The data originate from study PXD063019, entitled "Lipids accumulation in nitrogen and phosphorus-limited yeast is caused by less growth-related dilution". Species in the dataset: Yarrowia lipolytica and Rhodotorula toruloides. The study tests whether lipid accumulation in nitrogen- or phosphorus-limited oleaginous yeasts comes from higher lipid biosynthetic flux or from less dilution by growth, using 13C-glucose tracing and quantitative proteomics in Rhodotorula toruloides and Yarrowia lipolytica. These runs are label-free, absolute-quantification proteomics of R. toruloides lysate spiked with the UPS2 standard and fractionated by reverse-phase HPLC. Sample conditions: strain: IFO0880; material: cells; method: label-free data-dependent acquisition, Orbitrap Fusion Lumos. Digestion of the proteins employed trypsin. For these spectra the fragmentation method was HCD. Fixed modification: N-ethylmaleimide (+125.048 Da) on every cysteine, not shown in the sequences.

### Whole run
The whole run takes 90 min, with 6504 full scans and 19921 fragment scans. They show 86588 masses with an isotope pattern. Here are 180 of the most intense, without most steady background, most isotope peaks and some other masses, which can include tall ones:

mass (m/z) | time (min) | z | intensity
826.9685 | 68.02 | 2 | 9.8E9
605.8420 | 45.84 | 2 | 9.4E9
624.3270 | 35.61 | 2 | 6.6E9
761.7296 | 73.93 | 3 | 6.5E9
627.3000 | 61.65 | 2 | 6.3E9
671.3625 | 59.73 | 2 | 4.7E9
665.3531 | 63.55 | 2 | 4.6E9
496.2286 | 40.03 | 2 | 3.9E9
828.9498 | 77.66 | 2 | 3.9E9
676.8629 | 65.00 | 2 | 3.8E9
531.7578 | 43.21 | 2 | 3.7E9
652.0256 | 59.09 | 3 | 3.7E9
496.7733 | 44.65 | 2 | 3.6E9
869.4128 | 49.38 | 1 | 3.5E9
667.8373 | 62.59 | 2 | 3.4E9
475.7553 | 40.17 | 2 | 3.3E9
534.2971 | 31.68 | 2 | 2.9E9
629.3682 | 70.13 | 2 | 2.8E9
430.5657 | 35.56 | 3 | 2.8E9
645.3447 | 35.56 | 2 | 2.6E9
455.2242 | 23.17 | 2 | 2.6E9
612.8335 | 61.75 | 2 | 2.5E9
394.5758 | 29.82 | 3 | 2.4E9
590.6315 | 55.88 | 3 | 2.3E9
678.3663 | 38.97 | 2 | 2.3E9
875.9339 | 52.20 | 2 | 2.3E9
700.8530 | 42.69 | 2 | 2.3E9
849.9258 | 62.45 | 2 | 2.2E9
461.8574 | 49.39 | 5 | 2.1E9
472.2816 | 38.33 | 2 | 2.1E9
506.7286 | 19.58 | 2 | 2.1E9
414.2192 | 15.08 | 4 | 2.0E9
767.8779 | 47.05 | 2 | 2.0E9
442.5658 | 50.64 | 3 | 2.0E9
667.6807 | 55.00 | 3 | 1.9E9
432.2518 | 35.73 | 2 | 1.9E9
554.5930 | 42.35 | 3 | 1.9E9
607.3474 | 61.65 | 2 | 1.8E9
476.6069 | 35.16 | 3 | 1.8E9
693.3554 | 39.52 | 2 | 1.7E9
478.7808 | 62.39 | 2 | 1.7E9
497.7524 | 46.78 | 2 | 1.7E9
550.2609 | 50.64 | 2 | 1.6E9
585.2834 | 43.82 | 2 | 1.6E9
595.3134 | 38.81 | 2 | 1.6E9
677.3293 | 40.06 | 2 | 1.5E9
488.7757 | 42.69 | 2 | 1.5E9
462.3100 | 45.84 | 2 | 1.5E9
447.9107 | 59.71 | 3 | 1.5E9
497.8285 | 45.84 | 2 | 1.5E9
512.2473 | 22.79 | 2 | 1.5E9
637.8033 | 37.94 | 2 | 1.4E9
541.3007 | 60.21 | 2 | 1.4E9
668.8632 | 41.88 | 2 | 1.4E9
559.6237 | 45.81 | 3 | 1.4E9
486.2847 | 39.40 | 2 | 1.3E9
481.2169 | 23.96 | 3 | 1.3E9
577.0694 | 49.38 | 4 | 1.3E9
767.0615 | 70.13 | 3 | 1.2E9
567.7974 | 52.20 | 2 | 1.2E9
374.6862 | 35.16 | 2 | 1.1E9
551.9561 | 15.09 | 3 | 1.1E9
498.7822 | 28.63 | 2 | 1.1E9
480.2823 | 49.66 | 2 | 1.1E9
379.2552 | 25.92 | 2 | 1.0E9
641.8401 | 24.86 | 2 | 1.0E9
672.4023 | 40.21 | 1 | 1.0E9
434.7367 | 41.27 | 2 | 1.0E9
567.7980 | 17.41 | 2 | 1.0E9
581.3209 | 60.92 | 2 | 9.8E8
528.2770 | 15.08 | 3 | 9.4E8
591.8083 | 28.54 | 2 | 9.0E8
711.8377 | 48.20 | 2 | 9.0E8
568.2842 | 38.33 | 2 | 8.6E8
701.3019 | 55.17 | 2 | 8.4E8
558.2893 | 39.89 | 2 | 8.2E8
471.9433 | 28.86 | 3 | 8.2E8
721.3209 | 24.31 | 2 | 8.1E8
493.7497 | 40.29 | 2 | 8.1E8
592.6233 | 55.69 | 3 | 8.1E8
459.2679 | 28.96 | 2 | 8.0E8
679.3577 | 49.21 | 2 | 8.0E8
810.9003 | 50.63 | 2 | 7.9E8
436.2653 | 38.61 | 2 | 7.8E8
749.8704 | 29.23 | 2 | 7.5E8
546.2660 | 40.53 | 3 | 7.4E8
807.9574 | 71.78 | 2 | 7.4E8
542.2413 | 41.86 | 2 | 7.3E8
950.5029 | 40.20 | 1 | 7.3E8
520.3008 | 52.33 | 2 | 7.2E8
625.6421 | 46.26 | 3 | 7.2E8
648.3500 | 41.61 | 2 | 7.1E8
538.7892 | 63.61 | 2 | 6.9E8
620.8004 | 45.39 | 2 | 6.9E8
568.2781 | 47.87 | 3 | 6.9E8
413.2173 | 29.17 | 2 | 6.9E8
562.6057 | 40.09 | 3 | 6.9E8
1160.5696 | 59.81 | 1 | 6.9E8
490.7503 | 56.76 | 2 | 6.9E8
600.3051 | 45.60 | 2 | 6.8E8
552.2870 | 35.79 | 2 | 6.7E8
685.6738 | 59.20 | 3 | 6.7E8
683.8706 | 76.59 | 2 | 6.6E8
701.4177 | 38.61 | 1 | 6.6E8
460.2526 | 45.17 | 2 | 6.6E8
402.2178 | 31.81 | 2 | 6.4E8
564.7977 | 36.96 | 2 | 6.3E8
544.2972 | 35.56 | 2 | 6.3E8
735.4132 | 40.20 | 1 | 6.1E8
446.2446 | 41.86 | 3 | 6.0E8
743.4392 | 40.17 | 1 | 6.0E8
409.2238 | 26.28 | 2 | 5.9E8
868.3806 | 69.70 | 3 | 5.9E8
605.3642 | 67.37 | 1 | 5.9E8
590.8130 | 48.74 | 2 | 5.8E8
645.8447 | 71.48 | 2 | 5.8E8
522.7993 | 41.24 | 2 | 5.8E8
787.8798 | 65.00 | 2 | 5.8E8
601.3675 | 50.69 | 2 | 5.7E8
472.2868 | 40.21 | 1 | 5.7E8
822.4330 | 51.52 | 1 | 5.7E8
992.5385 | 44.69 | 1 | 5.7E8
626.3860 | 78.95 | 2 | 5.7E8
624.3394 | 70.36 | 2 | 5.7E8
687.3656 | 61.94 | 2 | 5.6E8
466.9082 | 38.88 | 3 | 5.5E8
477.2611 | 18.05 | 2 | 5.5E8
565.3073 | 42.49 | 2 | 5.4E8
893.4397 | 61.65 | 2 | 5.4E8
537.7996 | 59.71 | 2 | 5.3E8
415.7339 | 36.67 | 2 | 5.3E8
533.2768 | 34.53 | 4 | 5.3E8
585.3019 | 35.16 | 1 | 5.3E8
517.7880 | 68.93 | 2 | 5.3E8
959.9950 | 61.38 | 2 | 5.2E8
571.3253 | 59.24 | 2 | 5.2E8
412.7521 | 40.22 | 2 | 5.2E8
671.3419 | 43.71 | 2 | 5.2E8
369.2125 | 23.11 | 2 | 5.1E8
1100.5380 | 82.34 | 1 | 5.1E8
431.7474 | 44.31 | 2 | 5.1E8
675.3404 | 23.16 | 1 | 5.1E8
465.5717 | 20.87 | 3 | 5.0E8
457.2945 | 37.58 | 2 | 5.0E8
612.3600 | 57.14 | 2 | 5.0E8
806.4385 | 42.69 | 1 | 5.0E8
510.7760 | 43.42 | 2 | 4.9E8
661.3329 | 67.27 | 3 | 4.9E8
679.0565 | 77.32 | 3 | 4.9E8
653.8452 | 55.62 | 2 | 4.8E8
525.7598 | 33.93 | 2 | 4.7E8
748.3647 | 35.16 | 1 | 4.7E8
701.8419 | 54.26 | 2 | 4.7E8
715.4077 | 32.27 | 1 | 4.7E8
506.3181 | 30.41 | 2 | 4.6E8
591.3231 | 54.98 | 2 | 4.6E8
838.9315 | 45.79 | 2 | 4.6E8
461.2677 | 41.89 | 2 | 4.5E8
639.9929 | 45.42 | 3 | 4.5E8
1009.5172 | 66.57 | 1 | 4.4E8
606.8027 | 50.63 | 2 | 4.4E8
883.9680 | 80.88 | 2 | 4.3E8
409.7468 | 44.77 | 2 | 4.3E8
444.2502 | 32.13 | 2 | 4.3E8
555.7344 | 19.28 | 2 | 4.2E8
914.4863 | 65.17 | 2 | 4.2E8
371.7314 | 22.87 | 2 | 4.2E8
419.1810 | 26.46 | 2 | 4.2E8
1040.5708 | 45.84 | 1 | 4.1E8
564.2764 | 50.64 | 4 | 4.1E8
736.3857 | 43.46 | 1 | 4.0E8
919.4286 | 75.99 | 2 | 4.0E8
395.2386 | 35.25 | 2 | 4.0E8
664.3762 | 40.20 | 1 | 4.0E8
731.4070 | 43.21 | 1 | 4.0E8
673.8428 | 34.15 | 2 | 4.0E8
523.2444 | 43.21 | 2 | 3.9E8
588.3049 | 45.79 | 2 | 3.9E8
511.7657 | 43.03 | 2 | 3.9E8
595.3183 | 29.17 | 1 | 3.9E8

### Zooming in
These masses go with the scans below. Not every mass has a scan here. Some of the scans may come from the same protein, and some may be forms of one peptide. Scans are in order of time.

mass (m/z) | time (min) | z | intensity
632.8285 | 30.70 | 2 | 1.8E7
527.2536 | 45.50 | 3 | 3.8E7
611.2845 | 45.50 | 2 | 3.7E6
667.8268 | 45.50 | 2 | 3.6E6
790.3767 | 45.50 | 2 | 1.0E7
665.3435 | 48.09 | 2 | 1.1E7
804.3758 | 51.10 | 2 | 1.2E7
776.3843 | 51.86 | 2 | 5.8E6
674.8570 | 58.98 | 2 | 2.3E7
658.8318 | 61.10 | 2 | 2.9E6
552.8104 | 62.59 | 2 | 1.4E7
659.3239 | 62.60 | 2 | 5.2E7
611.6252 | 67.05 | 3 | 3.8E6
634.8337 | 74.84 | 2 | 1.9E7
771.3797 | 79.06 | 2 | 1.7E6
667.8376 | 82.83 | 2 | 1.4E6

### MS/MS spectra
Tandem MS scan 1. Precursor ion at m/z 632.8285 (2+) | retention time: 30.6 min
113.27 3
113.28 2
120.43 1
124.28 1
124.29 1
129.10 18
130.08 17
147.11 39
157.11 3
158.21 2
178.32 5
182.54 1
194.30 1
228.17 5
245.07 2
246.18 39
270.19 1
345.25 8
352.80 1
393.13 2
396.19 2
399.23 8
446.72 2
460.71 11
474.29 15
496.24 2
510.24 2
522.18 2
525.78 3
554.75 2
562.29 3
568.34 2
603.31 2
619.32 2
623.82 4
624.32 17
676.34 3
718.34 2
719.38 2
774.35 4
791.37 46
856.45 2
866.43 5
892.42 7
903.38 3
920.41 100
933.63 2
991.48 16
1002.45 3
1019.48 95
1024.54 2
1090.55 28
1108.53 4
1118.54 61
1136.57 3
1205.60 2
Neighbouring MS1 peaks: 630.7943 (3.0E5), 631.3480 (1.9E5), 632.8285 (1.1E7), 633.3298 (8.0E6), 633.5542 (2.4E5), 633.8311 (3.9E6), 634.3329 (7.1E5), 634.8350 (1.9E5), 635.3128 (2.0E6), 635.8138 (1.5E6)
Best hit: RIQ[Deamidated]YGGDEVVK (99%)
Protein: malate dehydrogenase (FGENESH: predicted gene_15.109, A0A0K3CQJ5)
Interpreted peaks:
ion	m/z
y1-H2O	129.10
y1-NH3	130.08
y1	147.11
y2-H2O	228.17
int DE	245.07
y2	246.18
b2	270.19
y3	345.25
b7²⁺	396.19
b3	399.23
b8²⁺	460.71
y4	474.29
b9²⁺	510.24
b4	562.29
b5	619.32
precursor-H2O²⁺	623.82
precursor-NH3²⁺	624.32
b6	676.34
b7-NH3	774.35
b7	791.37
y8	866.43
a8	892.42
b8-NH3	903.38
b8	920.41
a9	991.48
b9-NH3	1002.45
b9	1019.48
y10-H2O	1090.55
y10	1108.53
b10	1118.54

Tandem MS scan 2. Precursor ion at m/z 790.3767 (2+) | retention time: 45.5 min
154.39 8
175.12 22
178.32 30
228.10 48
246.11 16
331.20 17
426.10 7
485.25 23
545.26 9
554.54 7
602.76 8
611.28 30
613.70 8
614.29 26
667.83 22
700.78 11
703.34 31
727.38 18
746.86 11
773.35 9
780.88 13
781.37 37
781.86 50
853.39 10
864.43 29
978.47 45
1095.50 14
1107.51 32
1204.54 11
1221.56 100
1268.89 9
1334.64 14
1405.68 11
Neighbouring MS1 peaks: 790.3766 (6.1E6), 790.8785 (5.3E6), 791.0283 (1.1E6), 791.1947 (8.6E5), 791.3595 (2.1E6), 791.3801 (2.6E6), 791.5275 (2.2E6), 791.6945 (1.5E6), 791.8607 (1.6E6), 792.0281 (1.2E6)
Best hit: SSAINENHLEYFR (99%)
Protein: HECT-type E3 ubiquitin transferase (FGENESH: predicted gene_6.181, A0A0K3CEP6)
Interpreted peaks:
ion	m/z
y1	175.12
b3-H2O	228.10
b3	246.11
y3	485.25
y8-H2O²⁺	545.26
y9-NH3²⁺	602.76
y9²⁺	611.28
y4	614.29
y10²⁺	667.83
y11²⁺	703.34
y5	727.38
y12²⁺	746.86
precursor-H2O²⁺	781.37
precursor-NH3²⁺	781.86
b8	853.39
y6	864.43
y7	978.47
b10	1095.50
y8	1107.51
y9-NH3	1204.54
y9	1221.56
y10	1334.64
y11	1405.68

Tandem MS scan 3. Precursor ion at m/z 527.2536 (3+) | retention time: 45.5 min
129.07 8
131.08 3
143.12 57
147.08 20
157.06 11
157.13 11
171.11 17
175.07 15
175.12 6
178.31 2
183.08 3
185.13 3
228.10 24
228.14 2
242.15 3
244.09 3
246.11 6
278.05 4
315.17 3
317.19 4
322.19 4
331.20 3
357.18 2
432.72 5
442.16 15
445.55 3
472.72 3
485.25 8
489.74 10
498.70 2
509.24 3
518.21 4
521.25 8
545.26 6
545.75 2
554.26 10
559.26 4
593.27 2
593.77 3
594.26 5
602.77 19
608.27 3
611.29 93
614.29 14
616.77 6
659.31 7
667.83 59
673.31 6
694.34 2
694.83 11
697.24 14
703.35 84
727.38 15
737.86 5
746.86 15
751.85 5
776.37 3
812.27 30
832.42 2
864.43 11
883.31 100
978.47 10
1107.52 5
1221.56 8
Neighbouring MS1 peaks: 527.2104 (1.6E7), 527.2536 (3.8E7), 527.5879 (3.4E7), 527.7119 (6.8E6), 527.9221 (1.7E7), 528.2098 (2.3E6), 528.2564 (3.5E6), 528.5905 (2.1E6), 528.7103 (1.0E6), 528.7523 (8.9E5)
Same neutral mass as scan 2, in a different charge state and at about the same time. Shared peaks include that scan's y6, y7, y8, y9, y9²⁺, y10²⁺, y11²⁺ and y12²⁺.
Best hit: SSAINENHLEYFR (99%)
Protein: HECT-type E3 ubiquitin transferase (FGENESH: predicted gene_6.181, A0A0K3CEP6)
Interpreted peaks:
ion	m/z
a2	147.08
b2-H2O	157.06
int AI-CO	157.13
b2	175.07
y1	175.12
int AI	185.13
b3-H2O	228.10
int IN	228.14
int NE	244.09
b3	246.11
y2	322.19
int INE	357.18
y6²⁺	432.72
y10³⁺	445.55
y3	485.25
y7²⁺	489.74
precursor-H2O³⁺	521.25
y8-H2O²⁺	545.26
y8-NH3²⁺	545.75
y8²⁺	554.26
y9-NH3²⁺	602.77
y9²⁺	611.29
y4	614.29
y10-NH3²⁺	659.31
y10²⁺	667.83
y11-H2O²⁺	694.34
y11-NH3²⁺	694.83
y11²⁺	703.35
y5	727.38
y12-H2O²⁺	737.86
y12²⁺	746.86
y6	864.43
y7	978.47
y8	1107.52
y9	1221.56

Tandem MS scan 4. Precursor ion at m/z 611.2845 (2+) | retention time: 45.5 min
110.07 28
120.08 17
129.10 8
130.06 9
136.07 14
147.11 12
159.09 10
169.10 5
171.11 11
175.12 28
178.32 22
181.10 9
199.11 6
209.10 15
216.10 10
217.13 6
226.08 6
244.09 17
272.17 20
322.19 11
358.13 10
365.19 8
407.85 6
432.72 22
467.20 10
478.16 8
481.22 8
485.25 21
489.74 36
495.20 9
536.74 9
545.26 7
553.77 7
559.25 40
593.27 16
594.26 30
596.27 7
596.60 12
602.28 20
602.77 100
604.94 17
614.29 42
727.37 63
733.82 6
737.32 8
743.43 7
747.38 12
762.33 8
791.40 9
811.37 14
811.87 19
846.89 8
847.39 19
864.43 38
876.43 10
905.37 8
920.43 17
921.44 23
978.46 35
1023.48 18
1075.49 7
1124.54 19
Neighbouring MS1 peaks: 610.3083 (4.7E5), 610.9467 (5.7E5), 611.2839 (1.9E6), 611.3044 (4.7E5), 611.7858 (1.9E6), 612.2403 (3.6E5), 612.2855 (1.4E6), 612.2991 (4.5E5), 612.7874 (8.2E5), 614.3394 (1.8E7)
Against scan 2, this peptide measures about 358.18 Da lighter. The two peak together, so the shorter may have broken off the longer in the ion source. The peaks in common include scan 2's y1, y3, y4, y5, y6 and y7. Moved by the same mass: scan 2's b8 to 495.20 (b4 here), b10 to 737.32 (b6 here).
Best hit: NENHLEYFR (99%)
Protein: HECT-type E3 ubiquitin transferase (FGENESH: predicted gene_6.181, A0A0K3CEP6)
Interpreted peaks:
ion	m/z
immonium H	110.07
immonium F	120.08
immonium Y	136.07
y1	175.12
a2	216.10
b2-H2O	226.08
b2	244.09
y2	322.19
b3	358.13
int NHL	365.19
y6²⁺	432.72
a4	467.20
b4-NH3	478.16
y7-NH3²⁺	481.22
y3	485.25
y7²⁺	489.74
b4	495.20
y8-H2O²⁺	545.26
y4-H2O	596.27
precursor-H2O²⁺	602.28
precursor-NH3²⁺	602.77
y4	614.29
y5	727.37
b6	737.32
y6	864.43
y7	978.46

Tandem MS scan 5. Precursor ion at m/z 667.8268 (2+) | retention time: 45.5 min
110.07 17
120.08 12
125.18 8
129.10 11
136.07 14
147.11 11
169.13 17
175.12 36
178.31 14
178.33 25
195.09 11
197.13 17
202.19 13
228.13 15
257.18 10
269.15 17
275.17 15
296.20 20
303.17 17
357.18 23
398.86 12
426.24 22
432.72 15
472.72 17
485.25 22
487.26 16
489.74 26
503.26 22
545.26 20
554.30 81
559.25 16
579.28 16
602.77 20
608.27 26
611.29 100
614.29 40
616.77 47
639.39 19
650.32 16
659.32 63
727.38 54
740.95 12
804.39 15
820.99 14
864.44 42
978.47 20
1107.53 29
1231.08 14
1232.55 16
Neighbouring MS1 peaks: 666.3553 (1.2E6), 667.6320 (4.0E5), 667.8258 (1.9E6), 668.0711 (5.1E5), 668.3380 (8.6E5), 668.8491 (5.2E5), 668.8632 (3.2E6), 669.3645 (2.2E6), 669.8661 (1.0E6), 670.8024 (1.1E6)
Relative to scan 4, the neutral mass is about 113.08 Da heavier. The two peak together, so the shorter may have broken off the longer in the ion source. Recurring here: scan 4's y1, y3, y4, y5, y6, y6²⁺, y7 and y7²⁺. Shifted by that mass: that scan's b2 to 357.18 (b3 here), b4 to 608.27 (b5 here).
Best hit: INENHLEYFR (99%)
Protein: HECT-type E3 ubiquitin transferase (FGENESH: predicted gene_6.181, A0A0K3CEP6)
Interpreted peaks:
ion	m/z
immonium H	110.07
immonium F	120.08
immonium Y	136.07
y1	175.12
b2	228.13
b3	357.18
y6²⁺	432.72
y3	485.25
y7²⁺	489.74
y8-H2O²⁺	545.26
y9-NH3²⁺	602.77
b5	608.27
y9²⁺	611.29
y4	614.29
precursor-NH3²⁺	659.32
y5	727.38
y6	864.44
y7	978.47
y8	1107.53

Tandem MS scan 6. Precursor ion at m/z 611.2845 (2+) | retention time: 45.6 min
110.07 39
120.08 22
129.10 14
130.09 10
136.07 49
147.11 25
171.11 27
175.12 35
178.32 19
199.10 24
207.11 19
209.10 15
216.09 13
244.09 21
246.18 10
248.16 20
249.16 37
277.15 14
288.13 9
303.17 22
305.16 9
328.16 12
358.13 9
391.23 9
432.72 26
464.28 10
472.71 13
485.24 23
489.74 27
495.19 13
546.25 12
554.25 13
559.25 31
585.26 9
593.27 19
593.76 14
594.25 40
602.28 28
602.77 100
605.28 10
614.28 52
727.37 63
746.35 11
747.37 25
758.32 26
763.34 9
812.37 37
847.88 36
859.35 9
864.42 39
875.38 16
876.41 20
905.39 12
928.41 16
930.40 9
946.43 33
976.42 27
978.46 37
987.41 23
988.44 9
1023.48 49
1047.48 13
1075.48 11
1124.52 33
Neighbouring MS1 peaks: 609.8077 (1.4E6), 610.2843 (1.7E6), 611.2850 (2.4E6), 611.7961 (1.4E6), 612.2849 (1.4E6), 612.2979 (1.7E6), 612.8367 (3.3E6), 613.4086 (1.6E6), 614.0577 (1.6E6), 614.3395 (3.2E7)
The same precursor as scan 4 and at about the same time. Shared peaks include scan 4's y1, y3, y4, y5, y6, y6²⁺, y7 and y7²⁺.
Best hit: NENHLEYFR (99%)
Protein: HECT-type E3 ubiquitin transferase (FGENESH: predicted gene_6.181, A0A0K3CEP6)
Interpreted peaks:
ion	m/z
immonium H	110.07
immonium F	120.08
immonium Y	136.07
y1	175.12
a2	216.09
b2	244.09
y2-NH3	305.16
b3	358.13
y6²⁺	432.72
y3	485.24
y7²⁺	489.74
b4	495.19
y8²⁺	554.25
precursor-NH3²⁺	602.77
y4	614.28
y5	727.37
y6	864.42
y7	978.46

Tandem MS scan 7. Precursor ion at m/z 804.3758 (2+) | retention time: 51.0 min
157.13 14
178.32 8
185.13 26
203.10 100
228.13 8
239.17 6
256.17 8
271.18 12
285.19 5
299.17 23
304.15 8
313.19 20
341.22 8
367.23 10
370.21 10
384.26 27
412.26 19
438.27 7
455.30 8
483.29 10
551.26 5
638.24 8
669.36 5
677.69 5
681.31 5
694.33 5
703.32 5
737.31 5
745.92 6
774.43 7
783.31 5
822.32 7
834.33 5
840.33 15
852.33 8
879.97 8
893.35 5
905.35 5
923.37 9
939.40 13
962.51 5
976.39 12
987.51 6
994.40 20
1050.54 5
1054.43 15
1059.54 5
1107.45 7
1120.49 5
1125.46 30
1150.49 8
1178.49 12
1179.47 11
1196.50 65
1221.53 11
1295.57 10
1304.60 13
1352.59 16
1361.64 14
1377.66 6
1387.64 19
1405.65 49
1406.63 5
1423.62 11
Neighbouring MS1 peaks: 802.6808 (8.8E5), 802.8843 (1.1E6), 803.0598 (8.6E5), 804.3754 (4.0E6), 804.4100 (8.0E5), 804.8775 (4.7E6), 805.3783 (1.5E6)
Best hit: LAAGVAADVGHCNTPS (99%)
Protein: malate dehydrogenase (FGENESH: predicted gene_15.109, A0A0K3CQJ5)
Interpreted peaks:
ion	m/z
a2	157.13
b2	185.13
y2	203.10
int AGV	228.13
b3	256.17
a4	285.19
int AAGV	299.17
y3	304.15
b4	313.19
a5	384.26
b5	412.26
a6	455.30
b6	483.29
b8	669.36
b14-H2O²⁺	694.33
b14²⁺	703.32
y6	783.31
y7-H2O	822.32
y7	840.33
y8	939.40
b11	962.51
y9	1054.43
y10-H2O	1107.45
y10	1125.46
y11-H2O	1178.49
y11-NH3	1179.47
y11	1196.50
y12	1295.57
b13	1304.60
y13	1352.59
a14	1377.66
b14-H2O	1387.64
b14	1405.65
y14	1423.62

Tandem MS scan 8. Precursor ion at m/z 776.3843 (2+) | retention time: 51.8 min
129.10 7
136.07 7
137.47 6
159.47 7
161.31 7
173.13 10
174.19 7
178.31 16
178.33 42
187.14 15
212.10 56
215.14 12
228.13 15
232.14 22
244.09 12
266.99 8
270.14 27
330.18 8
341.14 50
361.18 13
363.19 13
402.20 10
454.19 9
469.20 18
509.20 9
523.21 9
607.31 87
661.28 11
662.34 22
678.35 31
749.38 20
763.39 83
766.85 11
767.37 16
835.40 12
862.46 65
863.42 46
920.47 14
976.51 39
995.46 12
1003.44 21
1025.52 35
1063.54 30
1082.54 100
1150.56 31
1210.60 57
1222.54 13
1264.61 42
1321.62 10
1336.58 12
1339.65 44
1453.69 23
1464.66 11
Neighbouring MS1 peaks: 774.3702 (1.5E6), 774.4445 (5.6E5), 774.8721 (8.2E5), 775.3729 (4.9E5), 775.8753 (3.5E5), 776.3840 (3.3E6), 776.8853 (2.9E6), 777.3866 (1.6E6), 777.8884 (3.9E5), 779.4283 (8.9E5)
Best hit: SSINSSLNAAPFSEK (99%)
Protein: HECT-type E3 ubiquitin transferase (FGENESH: predicted gene_6.181, A0A0K3CEP6)
Interpreted peaks:
ion	m/z
y1-H2O	129.10
b3-H2O	270.14
y3	363.19
b4	402.20
y5	607.31
y6	678.35
y7	749.38
y8	863.42
y9	976.51
y10	1063.54
y11	1150.56
y12	1264.61

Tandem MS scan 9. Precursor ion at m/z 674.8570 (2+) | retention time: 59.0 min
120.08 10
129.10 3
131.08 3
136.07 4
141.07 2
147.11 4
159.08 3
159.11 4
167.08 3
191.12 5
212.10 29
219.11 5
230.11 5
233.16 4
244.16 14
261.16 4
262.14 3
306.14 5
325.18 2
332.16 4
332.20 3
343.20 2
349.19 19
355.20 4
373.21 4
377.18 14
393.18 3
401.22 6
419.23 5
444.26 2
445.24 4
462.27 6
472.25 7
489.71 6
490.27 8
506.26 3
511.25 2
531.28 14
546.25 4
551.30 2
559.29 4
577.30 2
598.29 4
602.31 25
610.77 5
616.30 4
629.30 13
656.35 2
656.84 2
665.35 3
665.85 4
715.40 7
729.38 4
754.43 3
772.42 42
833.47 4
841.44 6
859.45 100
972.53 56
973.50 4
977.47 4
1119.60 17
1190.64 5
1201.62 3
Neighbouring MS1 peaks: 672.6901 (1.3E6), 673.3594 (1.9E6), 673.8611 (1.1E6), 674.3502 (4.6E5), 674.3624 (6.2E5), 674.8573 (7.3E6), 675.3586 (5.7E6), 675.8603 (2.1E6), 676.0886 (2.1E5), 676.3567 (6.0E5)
Best hit: ASAFLSGIAGTEPK (99%)
Protein: malate dehydrogenase (FGENESH: predicted gene_15.109, A0A0K3CQJ5)
Interpreted peaks:
ion	m/z
immonium F	120.08
y1-H2O	129.10
a2	131.08
b2-H2O	141.07
y1	147.11
b2	159.08
int AF-CO	191.12
b3-H2O	212.10
int AF	219.11
b3	230.11
int FL-CO	233.16
y2	244.16
int FL	261.16
int SAF	306.14
int AFL	332.20
int IAGT	343.20
a4	349.19
y3-H2O	355.20
y3	373.21
b4	377.18
int SAFL	419.23
a5	462.27
b5-H2O	472.25
b5	490.27
y5	531.28
y11-H2O²⁺	551.30
b6-H2O	559.29
b6	577.30
y6	602.31
b7-H2O	616.30
precursor-H2O²⁺	665.85
y7	715.40
y8	772.42
y9-H2O	841.44
y9	859.45
y10	972.53
y11	1119.60
y12	1190.64

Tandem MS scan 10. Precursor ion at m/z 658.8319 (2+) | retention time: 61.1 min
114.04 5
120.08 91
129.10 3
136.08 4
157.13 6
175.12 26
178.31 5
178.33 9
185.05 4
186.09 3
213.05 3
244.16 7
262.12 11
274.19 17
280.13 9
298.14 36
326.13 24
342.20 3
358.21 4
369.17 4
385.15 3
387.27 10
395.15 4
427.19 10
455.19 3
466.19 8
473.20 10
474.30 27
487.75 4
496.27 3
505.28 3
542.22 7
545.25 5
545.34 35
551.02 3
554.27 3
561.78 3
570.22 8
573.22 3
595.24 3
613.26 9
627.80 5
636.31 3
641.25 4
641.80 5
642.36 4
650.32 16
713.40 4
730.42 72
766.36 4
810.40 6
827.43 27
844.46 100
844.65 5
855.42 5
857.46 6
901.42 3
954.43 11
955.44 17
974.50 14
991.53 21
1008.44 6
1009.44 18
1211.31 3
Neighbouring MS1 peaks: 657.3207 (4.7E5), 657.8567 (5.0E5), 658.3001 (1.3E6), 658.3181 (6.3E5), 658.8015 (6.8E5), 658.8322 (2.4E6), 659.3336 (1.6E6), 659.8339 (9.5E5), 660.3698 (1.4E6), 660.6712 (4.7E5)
Best hit: D[Dehydrated]DLFNANASIVR (45%); DD[Dehydrated]LFNANASIVR (45%)
The fragments leave the site open.
Protein: malate dehydrogenase (FGENESH: predicted gene_15.109, A0A0K3CQJ5)
Interpreted peaks (first sequence):
ion	m/z
immonium F	120.08
y1	175.12
a2	185.05
int NA	186.09
b2	213.05
int FN	262.12
y2	274.19
a3	298.14
b3	326.13
y3	387.27
b4-H2O	455.19
b4	473.20
y4	474.30
y9-NH3²⁺	487.75
y9²⁺	496.27
y5	545.34
b5-NH3	570.22
b6-NH3	641.25
y6-NH3	642.36
precursor-NH3²⁺	650.32
y7-NH3	713.40
y7	730.42
y8-NH3	827.43
y8	844.46
y9-NH3	974.50
y9	991.53

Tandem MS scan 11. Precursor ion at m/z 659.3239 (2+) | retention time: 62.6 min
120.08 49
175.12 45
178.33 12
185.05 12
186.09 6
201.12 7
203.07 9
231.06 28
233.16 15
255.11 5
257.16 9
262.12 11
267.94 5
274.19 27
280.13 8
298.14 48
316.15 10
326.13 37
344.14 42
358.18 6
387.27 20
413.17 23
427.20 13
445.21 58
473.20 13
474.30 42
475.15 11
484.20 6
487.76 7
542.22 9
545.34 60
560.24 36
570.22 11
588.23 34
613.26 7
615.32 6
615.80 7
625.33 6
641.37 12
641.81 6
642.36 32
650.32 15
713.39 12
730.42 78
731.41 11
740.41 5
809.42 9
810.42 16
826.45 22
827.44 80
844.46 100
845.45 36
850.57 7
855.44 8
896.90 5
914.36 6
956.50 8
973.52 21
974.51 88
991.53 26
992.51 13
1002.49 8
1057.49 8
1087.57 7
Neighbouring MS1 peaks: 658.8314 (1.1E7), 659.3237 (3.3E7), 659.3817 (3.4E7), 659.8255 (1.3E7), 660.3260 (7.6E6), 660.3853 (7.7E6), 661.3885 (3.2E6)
Best hit: unidentified

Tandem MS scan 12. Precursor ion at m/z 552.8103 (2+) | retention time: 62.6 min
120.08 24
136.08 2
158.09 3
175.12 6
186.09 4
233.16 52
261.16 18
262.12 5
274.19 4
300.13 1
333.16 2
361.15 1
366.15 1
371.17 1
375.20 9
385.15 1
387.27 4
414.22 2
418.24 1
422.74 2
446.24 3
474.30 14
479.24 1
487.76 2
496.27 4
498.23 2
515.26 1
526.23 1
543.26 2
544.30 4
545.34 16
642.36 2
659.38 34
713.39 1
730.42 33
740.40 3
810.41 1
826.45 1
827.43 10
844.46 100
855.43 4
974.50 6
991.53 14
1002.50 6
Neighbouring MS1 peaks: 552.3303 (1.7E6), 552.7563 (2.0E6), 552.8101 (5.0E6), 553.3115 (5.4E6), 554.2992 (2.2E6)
Best hit: LFNANASIVR (99%)
Protein: malate dehydrogenase (FGENESH: predicted gene_15.109, A0A0K3CQJ5)
Interpreted peaks:
ion	m/z
immonium F	120.08
y1-NH3	158.09
y1	175.12
int NA	186.09
a2	233.16
b2	261.16
int FN	262.12
y2	274.19
int NAN	300.13
int FNA	333.16
int NANA	371.17
b3	375.20
y3	387.27
y8-NH3²⁺	414.22
a4	418.24
y8²⁺	422.74
b4	446.24
y4	474.30
y9-NH3²⁺	487.76
y9²⁺	496.27
b5-NH3	543.26
precursor-NH3²⁺	544.30
y5	545.34
y6-NH3	642.36
y6	659.38
y7-NH3	713.39
y7	730.42
y8-H2O	826.45
y8-NH3	827.43
y8	844.46
y9-NH3	974.50
y9	991.53

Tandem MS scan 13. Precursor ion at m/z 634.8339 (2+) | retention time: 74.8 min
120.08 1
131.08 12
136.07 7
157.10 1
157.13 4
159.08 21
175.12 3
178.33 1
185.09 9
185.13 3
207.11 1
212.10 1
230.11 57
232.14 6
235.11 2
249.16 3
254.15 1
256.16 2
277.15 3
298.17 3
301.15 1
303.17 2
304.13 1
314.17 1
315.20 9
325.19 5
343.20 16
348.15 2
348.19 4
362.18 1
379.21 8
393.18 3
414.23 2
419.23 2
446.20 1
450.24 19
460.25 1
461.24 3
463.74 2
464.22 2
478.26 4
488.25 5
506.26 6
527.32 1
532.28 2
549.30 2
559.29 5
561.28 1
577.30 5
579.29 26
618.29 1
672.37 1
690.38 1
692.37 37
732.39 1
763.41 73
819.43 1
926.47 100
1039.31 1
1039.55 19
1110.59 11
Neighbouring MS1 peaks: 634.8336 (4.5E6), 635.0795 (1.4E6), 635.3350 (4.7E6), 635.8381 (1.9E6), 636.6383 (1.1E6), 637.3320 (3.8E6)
Best hit: SAALYALEAFGR (99%)
Protein: HECT-type E3 ubiquitin transferase (FGENESH: predicted gene_6.181, A0A0K3CEP6)
Interpreted peaks:
ion	m/z
immonium F	120.08
a2	131.08
immonium Y	136.07
int AL-CO	157.13
b2	159.08
y1	175.12
int AL	185.13
int YA-CO	207.11
b3-H2O	212.10
b3	230.11
y2	232.14
int YA	235.11
int LY-CO	249.16
int AAL	256.16
int LY	277.15
int ALE	314.17
a4	315.20
b4-H2O	325.19
b4	343.20
int EAF	348.15
int ALY	348.19
y3-NH3	362.18
y3	379.21
int AALY	419.23
y4	450.24
int LEAF	461.24
y8²⁺	463.74
a5	478.26
b5-H2O	488.25
b5	506.26
a6	549.30
b6-H2O	559.29
y5-H2O	561.28
b6	577.30
y5	579.29
b7-H2O	672.37
b7	690.38
y6	692.37
y7	763.41
b8	819.43
y8	926.47
y9	1039.55
y10	1110.59

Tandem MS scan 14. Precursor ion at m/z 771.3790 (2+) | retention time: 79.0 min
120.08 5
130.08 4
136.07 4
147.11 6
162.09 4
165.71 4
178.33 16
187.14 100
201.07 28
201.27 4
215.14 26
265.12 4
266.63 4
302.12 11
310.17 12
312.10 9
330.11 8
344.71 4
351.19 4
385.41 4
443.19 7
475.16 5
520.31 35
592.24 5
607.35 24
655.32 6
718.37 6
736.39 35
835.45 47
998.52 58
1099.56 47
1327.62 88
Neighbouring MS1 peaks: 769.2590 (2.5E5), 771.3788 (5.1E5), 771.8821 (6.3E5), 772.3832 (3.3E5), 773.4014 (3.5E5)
Best hit: TLCTYVESPLYK (99%)
Protein: malate dehydrogenase (FGENESH: predicted gene_15.109, A0A0K3CQJ5)
Interpreted peaks:
ion	m/z
y1-NH3	130.08
immonium Y	136.07
y1	147.11
a2	187.14
b2	215.14
int TY	265.12
int CT-CO	302.12
y2	310.17
int CT-H2O	312.10
int CT	330.11
b3	443.19
y4	520.31
int CTYV	592.24
y5	607.35
y6-H2O	718.37
y6	736.39
y7	835.45
y8	998.52
y9	1099.56
y10	1327.62

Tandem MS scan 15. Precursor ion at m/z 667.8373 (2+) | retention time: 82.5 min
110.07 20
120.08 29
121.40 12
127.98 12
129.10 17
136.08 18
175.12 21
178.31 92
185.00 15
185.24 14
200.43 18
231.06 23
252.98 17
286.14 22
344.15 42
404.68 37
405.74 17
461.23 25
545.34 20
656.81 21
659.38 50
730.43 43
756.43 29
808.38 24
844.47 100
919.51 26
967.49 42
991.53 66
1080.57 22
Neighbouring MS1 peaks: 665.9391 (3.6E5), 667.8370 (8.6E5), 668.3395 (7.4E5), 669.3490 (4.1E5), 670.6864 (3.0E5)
Compared with scan 12, this peptide measures about 230.05 Da heavier. Shared peaks include that scan's y1, y5, y6, y7, y8 and y9.
Best hit: DDLFNANASIVR (99%)
Protein: malate dehydrogenase (FGENESH: predicted gene_15.109, A0A0K3CQJ5)
Interpreted peaks:
ion	m/z
immonium F	120.08
y1	175.12
b2	231.06
b3	344.15
y5	545.34
y6	659.38
y7	730.43
y8	844.47
y9	991.53

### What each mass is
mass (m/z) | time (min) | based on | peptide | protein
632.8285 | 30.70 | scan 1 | RIQ[Deamidated]YGGDEVVK | malate dehydrogenase (A0A0K3CQJ5)
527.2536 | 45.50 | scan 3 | SSAINENHLEYFR | HECT-type E3 ubiquitin transferase (A0A0K3CEP6)
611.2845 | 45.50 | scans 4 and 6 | NENHLEYFR | HECT-type E3 ubiquitin transferase (A0A0K3CEP6)
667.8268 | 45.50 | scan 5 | INENHLEYFR | HECT-type E3 ubiquitin transferase (A0A0K3CEP6)
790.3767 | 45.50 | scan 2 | SSAINENHLEYFR | HECT-type E3 ubiquitin transferase (A0A0K3CEP6)
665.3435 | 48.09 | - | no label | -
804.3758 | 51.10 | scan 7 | LAAGVAADVGHCNTPS | malate dehydrogenase (A0A0K3CQJ5)
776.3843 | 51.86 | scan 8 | SSINSSLNAAPFSEK | HECT-type E3 ubiquitin transferase (A0A0K3CEP6)
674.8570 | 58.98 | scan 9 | ASAFLSGIAGTEPK | malate dehydrogenase (A0A0K3CQJ5)
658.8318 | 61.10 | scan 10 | D[Dehydrated]DLFNANASIVR (site uncertain) | malate dehydrogenase (A0A0K3CQJ5)
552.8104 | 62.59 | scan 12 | LFNANASIVR | malate dehydrogenase (A0A0K3CQJ5)
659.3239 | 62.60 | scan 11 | no label | -
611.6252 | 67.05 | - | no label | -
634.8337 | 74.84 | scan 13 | SAALYALEAFGR | HECT-type E3 ubiquitin transferase (A0A0K3CEP6)
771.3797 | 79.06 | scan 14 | TLCTYVESPLYK | malate dehydrogenase (A0A0K3CQJ5)
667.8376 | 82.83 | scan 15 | DDLFNANASIVR | malate dehydrogenase (A0A0K3CQJ5)

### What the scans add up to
- Scans 1, 7, 9, 10, 12, 14 and 15: 6 peptides of malate dehydrogenase (FGENESH: predicted gene_15.109, A0A0K3CQJ5). These scans cover residues 2144-2159, 2196-2207, 2262-2275, 2317-2327 and 2361-2372 of its 2428 residues.
- Scans 2, 3, 4, 5, 6, 8 and 13: 5 peptides of HECT-type E3 ubiquitin transferase (FGENESH: predicted gene_6.181, A0A0K3CEP6). These scans cover residues 147-161, 395-406 and 3542-3554 of its 3819 residues.